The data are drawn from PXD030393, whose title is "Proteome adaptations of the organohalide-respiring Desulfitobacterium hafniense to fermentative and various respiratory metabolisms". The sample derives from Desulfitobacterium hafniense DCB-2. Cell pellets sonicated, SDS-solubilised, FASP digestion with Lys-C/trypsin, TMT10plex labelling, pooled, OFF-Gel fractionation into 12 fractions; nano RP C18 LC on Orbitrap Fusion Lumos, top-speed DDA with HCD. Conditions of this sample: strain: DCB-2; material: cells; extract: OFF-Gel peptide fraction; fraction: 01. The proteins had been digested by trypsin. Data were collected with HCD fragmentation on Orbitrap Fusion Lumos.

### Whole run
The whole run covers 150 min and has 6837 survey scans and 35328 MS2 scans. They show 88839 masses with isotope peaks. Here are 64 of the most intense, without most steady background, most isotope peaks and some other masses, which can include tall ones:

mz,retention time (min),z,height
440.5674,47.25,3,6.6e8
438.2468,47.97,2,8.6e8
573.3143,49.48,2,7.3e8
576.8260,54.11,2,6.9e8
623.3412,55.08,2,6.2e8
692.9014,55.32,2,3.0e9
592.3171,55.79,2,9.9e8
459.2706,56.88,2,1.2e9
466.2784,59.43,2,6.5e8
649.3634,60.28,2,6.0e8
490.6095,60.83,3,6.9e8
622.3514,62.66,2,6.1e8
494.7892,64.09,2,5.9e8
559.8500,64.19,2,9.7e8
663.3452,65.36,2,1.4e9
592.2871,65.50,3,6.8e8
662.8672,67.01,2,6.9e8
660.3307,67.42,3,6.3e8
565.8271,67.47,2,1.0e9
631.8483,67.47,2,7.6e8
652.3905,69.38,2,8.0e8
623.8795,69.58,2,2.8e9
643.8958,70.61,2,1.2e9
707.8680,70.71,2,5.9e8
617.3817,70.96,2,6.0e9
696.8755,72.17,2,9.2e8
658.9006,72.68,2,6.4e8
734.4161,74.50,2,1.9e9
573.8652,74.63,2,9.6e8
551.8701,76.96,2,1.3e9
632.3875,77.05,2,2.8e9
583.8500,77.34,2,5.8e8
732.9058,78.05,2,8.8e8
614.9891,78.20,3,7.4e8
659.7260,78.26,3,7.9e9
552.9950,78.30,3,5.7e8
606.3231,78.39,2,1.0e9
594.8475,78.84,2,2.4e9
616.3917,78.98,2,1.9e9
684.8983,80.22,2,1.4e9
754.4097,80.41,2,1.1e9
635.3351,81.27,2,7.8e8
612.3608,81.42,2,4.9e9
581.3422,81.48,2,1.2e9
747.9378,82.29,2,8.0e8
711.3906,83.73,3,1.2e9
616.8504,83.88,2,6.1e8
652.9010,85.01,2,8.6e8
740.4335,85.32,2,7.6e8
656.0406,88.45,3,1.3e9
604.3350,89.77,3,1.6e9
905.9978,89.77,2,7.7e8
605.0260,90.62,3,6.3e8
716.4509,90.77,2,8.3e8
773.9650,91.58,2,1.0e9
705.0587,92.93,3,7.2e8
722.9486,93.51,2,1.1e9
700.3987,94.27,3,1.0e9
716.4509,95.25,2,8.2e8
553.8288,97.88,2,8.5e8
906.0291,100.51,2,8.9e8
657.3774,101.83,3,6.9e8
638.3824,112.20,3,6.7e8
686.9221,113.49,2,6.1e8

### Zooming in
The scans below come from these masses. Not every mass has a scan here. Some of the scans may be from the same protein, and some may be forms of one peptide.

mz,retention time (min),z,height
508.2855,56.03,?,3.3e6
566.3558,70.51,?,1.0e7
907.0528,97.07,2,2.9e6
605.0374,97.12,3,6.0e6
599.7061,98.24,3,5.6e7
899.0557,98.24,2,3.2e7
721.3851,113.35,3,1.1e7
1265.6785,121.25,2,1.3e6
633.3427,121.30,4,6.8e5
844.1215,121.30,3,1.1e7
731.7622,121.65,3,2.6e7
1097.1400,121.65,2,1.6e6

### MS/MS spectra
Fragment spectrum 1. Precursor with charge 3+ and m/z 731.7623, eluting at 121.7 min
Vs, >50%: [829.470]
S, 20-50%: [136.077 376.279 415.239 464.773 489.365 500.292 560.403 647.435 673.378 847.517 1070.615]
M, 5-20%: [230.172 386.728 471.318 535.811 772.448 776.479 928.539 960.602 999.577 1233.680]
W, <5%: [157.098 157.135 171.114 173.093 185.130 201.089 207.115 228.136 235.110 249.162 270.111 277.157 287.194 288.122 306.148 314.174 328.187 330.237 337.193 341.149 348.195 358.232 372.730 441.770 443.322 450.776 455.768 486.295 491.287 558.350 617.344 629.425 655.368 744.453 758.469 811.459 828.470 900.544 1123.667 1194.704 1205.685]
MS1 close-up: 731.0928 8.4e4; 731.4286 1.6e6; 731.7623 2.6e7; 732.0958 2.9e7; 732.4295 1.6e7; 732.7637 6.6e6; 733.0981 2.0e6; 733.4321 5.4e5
Matched peaks:
376.279 y1
489.365 y2
560.403 y3
647.435 y4
776.479 y5
847.517 y6
960.602 y7
1123.667 y8
1194.704 y9
287.194 b1
358.232 b2
471.318 b3
558.350 b4
673.378 b5
772.448 b6
829.470 b7
928.539 b8
999.577 b9
1070.615 b10
1233.680 b11
629.425 y4-H2O
758.469 y5-H2O
655.368 b5-H2O
811.459 b7-H2O
330.237 a2
443.322 a3
744.453 a6
900.544 a8
1205.685 a11
157.098 internal VG
157.135 internal AI-CO
171.114 internal VA
173.093 internal AE-CO
185.130 internal AI
201.089 internal AE
207.115 internal AY-CO
228.136 internal GVA
235.110 internal AY
249.162 internal YL-CO
270.111 internal AES-H2O
277.157 internal YL
288.122 internal AES
306.148 internal AAY
314.174 internal LAE
348.195 internal AYL
136.077 imm Y
230.172 cleaved tag
Top candidate: (+229.16)-GAISDVGVAAYLAESALK(+229.16)
Estimated probability: 0.99

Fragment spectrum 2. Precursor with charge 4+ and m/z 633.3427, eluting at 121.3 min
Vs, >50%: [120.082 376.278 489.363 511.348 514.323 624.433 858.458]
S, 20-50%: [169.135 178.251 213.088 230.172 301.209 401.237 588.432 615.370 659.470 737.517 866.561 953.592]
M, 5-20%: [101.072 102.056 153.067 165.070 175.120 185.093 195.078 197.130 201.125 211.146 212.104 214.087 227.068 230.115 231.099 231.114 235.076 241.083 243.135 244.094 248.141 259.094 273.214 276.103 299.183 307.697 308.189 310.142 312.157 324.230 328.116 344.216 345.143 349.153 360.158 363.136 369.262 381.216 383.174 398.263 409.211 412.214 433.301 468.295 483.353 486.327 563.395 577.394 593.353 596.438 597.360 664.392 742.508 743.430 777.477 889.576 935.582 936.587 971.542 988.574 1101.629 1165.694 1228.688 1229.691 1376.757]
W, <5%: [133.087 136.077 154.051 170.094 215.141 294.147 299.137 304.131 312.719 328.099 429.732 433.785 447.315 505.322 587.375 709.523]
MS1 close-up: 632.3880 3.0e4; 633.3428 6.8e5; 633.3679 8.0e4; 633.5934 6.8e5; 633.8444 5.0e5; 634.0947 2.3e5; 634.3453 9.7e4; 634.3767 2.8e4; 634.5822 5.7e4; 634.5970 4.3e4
Matched peaks:
376.278 y1
489.363 y2
588.432 y3
659.470 y4
344.216 b1
401.237 b2
514.323 b3
615.370 b4
743.430 b5
858.458 b6
971.542 b7
742.508 y5-CH4SO
889.576 y6-CH4SO
597.360 b4-H2O
486.327 a3
587.375 a4
345.143 internal TQD
349.153 internal FSN
101.072 imm Q
102.056 imm E
120.082 imm F
230.172 cleaved tag
Top candidate: (+229.16)-NGLTQDIEEFSNFM(+15.99)AVLK(+229.16)
Estimated probability: 0.99

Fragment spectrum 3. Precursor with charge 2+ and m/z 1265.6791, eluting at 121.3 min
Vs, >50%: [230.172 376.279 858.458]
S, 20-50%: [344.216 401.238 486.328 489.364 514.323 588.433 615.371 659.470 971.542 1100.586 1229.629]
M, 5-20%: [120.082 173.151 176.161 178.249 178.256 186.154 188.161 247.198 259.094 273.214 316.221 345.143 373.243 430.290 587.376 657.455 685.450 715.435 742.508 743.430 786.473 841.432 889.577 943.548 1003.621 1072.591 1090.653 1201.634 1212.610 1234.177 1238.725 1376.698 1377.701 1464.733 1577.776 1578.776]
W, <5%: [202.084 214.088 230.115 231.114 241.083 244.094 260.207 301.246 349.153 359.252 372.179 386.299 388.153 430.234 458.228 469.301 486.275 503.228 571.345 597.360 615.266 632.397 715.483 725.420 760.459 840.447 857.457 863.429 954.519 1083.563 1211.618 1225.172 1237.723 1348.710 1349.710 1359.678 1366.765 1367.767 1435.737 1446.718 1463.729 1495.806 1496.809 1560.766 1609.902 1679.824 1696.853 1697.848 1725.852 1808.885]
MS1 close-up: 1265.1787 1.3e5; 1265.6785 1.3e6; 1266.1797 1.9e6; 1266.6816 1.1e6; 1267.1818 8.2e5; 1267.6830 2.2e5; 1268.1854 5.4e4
The same neutral mass as scan 2, at another charge and at about the same time. The peaks in common include scan 2's b4, b5, b6, b7, y1, y2, y3 and y4.
Matched peaks:
376.279 y1
489.364 y2
588.433 y3
659.470 y4
344.216 b1
401.238 b2
514.323 b3
615.371 b4
743.430 b5
858.458 b6
971.542 b7
1100.586 b8
1229.629 b9
1376.698 b10
1463.729 b11
1577.776 b12
359.252 y1-NH3
742.508 y5-CH4SO
889.577 y6-CH4SO
1003.621 y7-CH4SO
1090.653 y8-CH4SO
1237.723 y9-CH4SO
1366.765 y10-CH4SO
1495.806 y11-CH4SO
597.360 b4-H2O
725.420 b5-H2O
840.447 b6-H2O
841.432 b6-NH3
954.519 b7-NH3
1083.563 b8-NH3
1211.618 b9-H2O
1212.610 b9-NH3
1359.678 b10-NH3
1446.718 b11-NH3
316.221 a1
373.243 a2
486.328 a3
587.376 a4
715.435 a5
943.548 a7
1072.591 a8
1201.634 a9
1348.710 a10
1435.737 a11
202.084 internal SN
230.115 internal TQ
241.083 internal EE-H2O
244.094 internal QD
259.094 internal EE
345.143 internal TQD
349.153 internal FSN
372.179 internal IEE
458.228 internal LTQD
120.082 imm F
230.172 cleaved tag
1349.710 a10 isotope
1367.767 y10-CH4SO isotope
1377.701 b10 isotope
1464.733 b11 isotope
1578.776 b12 isotope
Top candidate: (+229.16)-NGLTQDIEEFSNFM(+15.99)AVLK(+229.16)
Estimated probability: 0.99

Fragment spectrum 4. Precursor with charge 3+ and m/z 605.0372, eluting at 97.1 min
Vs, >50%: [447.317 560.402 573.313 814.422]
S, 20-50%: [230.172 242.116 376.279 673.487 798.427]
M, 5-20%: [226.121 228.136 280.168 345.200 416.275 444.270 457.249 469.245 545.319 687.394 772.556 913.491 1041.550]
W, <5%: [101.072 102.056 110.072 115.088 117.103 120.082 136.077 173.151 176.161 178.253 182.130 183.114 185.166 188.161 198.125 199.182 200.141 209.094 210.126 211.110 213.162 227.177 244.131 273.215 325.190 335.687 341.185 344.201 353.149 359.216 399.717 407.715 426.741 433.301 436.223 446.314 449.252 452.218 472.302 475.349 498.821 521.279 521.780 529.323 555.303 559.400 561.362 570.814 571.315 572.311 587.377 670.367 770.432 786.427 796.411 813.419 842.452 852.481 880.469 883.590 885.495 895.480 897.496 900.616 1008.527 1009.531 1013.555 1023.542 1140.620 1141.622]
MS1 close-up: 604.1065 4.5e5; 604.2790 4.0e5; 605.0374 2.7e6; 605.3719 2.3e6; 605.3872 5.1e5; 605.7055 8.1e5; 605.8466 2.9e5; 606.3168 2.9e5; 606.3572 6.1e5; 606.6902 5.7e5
Matched peaks: none made
Top candidate: unassigned

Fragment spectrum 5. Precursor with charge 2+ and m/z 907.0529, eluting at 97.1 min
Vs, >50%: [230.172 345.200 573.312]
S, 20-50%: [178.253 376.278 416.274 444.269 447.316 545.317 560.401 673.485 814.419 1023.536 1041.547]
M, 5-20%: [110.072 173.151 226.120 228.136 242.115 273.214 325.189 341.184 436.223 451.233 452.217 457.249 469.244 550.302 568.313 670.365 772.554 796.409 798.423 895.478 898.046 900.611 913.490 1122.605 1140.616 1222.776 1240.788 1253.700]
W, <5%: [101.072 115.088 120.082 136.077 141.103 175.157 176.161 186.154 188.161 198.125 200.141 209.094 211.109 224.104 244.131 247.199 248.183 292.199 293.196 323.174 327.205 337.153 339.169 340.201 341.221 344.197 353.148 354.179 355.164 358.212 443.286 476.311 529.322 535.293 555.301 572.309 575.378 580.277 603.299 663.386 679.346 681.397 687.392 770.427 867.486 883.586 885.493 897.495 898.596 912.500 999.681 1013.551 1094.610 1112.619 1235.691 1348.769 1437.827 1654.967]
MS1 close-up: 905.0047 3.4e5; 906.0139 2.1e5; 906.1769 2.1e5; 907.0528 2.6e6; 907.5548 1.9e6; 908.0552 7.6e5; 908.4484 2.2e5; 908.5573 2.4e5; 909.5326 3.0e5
Matched peaks:
376.278 y1
447.316 y2
560.401 y3
673.485 y4
772.554 y5
900.611 y6
999.681 y7
1240.788 y9
345.200 b1
444.269 b2
573.312 b3
814.419 b5
913.490 b6
1041.547 b7
1140.616 b8
1253.700 b9
1437.827 b11
883.586 y6-NH3
555.301 b3-H2O
796.409 b5-H2O
895.478 b6-H2O
1023.536 b7-H2O
1122.605 b8-H2O
1235.691 b9-H2O
1348.769 b10-H2O
416.274 a2
545.317 a3
885.493 a6
1013.551 a7
1112.619 a8
898.046 prec-H2O 2+
200.141 internal QV-CO
228.136 internal QV
242.115 internal P(+15.99)Q
327.205 internal VQV
341.184 internal P(+15.99)QV
341.221 internal QVI
469.244 internal P(+15.99)QVQ
568.313 internal P(+15.99)QVQV
681.397 internal P(+15.99)QVQVI
101.072 imm Q
230.172 cleaved tag
Top candidate: (+229.16)-DVEP(+15.99)QVQVILAK(+229.16)
Estimated probability: 0.50

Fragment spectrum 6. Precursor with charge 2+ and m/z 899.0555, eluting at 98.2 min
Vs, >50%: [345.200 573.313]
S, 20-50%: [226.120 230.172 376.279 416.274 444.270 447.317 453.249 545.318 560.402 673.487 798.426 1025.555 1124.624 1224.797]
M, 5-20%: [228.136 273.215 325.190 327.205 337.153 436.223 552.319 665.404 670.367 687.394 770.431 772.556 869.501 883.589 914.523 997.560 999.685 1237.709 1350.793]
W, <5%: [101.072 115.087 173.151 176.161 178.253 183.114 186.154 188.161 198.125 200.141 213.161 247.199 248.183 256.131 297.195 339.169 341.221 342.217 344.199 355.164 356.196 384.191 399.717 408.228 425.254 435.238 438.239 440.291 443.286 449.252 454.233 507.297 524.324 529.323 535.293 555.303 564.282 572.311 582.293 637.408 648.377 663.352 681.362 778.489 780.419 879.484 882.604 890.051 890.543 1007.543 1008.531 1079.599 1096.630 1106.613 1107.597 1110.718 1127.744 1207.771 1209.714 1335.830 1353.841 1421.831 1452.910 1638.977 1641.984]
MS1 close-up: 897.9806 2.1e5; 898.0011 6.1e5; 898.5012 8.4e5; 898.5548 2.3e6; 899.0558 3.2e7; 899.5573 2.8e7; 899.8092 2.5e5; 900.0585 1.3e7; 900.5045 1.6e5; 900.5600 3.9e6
Matched peaks:
376.279 y1
447.317 y2
560.402 y3
673.487 y4
772.556 y5
999.685 y7
1127.744 y8
1224.797 y9
1353.841 y10
1452.910 y11
345.200 b1
444.270 b2
573.313 b3
670.367 b4
798.426 b5
1025.555 b7
1124.624 b8
1237.709 b9
1350.793 b10
1421.831 b11
883.589 y6-NH3
1110.718 y8-NH3
1207.771 y9-NH3
1335.830 y10-H2O
555.303 b3-H2O
780.419 b5-H2O
879.484 b6-H2O
1007.543 b7-H2O
1008.531 b7-NH3
1106.613 b8-H2O
1107.597 b8-NH3
416.274 a2
545.318 a3
770.431 a5
997.560 a7
1096.630 a8
1209.714 a9
890.051 prec-H2O 2+
890.543 prec-NH3 2+
198.125 internal PQ-CO
200.141 internal QV-CO
213.161 internal VI
226.120 internal PQ
228.136 internal QV
325.190 internal PQV
327.205 internal VQV
337.153 internal EPQ-H2O
341.221 internal QVI
355.164 internal EPQ
356.196 internal QVQ
440.291 internal VQVI
453.249 internal PQVQ
454.233 internal VEPQ
552.319 internal PQVQV
665.404 internal PQVQVI
101.072 imm Q
230.172 cleaved tag
Top candidate: (+229.16)-DVEPQVQVILAK(+229.16)
Estimated probability: 0.99

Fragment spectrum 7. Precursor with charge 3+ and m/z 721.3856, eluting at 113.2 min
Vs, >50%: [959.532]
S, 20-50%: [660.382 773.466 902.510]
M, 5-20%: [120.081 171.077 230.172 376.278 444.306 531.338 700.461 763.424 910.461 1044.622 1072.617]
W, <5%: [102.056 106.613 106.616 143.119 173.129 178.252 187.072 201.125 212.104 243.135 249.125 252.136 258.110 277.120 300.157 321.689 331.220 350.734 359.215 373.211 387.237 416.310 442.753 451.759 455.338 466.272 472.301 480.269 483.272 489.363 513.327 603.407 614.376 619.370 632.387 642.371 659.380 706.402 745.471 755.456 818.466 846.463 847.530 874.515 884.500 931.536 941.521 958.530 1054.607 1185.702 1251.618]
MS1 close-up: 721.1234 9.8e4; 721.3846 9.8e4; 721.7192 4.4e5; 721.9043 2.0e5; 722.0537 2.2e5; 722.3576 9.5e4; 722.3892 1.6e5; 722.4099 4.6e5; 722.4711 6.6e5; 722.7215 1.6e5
Matched peaks:
376.278 y1
489.363 y2
603.407 y3
700.461 y4
350.734 y4 2+
847.530 y5
359.215 b1
472.301 b2
619.370 b3
706.402 b4
763.424 b5
910.461 b6
846.463 b6-CH4SO
1251.618 b9-CH4SO
331.220 a1
444.306 a2
212.104 internal PN
249.125 internal FE-CO
277.120 internal FE
102.056 imm E
120.081 imm F
230.172 cleaved tag
Top candidate: (+229.16)-ELFSGM(+15.99)FEEFPNLK(+229.16)
Estimated probability: 0.99

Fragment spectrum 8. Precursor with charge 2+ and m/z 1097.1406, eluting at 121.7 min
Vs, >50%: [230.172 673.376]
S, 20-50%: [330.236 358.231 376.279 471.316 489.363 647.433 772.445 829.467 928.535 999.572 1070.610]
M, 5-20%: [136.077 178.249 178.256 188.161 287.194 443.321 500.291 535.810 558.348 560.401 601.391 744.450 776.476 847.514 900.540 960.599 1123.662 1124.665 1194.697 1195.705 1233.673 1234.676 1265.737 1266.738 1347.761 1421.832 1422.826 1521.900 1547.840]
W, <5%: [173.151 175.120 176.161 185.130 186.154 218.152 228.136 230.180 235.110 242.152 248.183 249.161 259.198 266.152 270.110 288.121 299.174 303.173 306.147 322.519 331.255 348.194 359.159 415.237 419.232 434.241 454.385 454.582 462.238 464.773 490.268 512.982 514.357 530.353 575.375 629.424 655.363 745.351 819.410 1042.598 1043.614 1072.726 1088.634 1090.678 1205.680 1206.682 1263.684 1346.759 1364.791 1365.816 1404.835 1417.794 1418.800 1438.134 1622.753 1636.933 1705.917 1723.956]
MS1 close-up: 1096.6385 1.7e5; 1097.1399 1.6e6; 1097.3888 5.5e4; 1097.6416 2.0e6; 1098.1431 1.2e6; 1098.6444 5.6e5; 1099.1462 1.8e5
The same neutral mass as scan 1, at another charge and at about the same time. Shared peaks include scan 1's y2, y3, y4, y5, y6, y7, y8 and y9.
Matched peaks:
376.279 y1
489.363 y2
560.401 y3
647.433 y4
776.476 y5
847.514 y6
960.599 y7
1123.662 y8
1194.697 y9
1265.737 y10
1421.832 y12
287.194 b1
358.231 b2
471.316 b3
558.348 b4
673.376 b5
772.445 b6
829.467 b7
928.535 b8
999.572 b9
1070.610 b10
1233.673 b11
1346.759 b12
1417.794 b13
629.424 y4-H2O
1705.917 y15-NH3
655.363 b5-H2O
259.198 a1
330.236 a2
443.321 a3
530.353 a4
744.450 a6
900.540 a8
1205.680 a11
185.130 internal AI
228.136 internal GVA
235.110 internal AY
242.152 internal VAA
270.110 internal AES-H2O
288.121 internal AES
299.174 internal GVAA
306.147 internal AAY
348.194 internal AYL
359.159 internal SDVG
419.232 internal AAYL
136.077 imm Y
230.172 cleaved tag
1124.665 y8 isotope
1195.705 y9 isotope
1206.682 a11 isotope
1234.676 b11 isotope
1266.738 y10 isotope
Top candidate: (+229.16)-GAISDVGVAAYLAESALK(+229.16)
Estimated probability: 0.99

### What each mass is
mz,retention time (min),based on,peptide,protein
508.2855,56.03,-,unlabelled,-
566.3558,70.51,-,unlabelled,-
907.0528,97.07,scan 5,(+229.16)-DVEP(+15.99)QVQVILAK(+229.16) (only a guess),"Formiminotransferase-cyclodeaminase (B8FQ52), if the peptide is right"
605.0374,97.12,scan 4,unlabelled,-
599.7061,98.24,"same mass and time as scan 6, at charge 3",(+229.16)-DVEPQVQVILAK(+229.16),Formiminotransferase-cyclodeaminase (B8FQ52)
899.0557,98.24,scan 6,(+229.16)-DVEPQVQVILAK(+229.16),Formiminotransferase-cyclodeaminase (B8FQ52)
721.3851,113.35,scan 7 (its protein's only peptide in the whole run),(+229.16)-ELFSGM(+15.99)FEEFPNLK(+229.16),Amidohydrolase 2 (B8FQI4) (rests on one peptide)
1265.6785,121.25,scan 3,(+229.16)-NGLTQDIEEFSNFM(+15.99)AVLK(+229.16),Formiminotransferase-cyclodeaminase (B8FQ52)
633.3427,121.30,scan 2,(+229.16)-NGLTQDIEEFSNFM(+15.99)AVLK(+229.16),Formiminotransferase-cyclodeaminase (B8FQ52)
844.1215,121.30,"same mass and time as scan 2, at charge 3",(+229.16)-NGLTQDIEEFSNFM(+15.99)AVLK(+229.16),Formiminotransferase-cyclodeaminase (B8FQ52)
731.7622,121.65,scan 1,(+229.16)-GAISDVGVAAYLAESALK(+229.16),Formiminotransferase-cyclodeaminase (B8FQ52)
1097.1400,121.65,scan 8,(+229.16)-GAISDVGVAAYLAESALK(+229.16),Formiminotransferase-cyclodeaminase (B8FQ52)

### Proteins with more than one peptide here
- Scans 1, 2, 3, 6 and 8: 3 peptides of Formiminotransferase-cyclodeaminase (Dhaf_3495, B8FQ52). These scans cover residues 57-68, 78-95 and 146-163 of its 211 residues. Scan 5 may belong here too.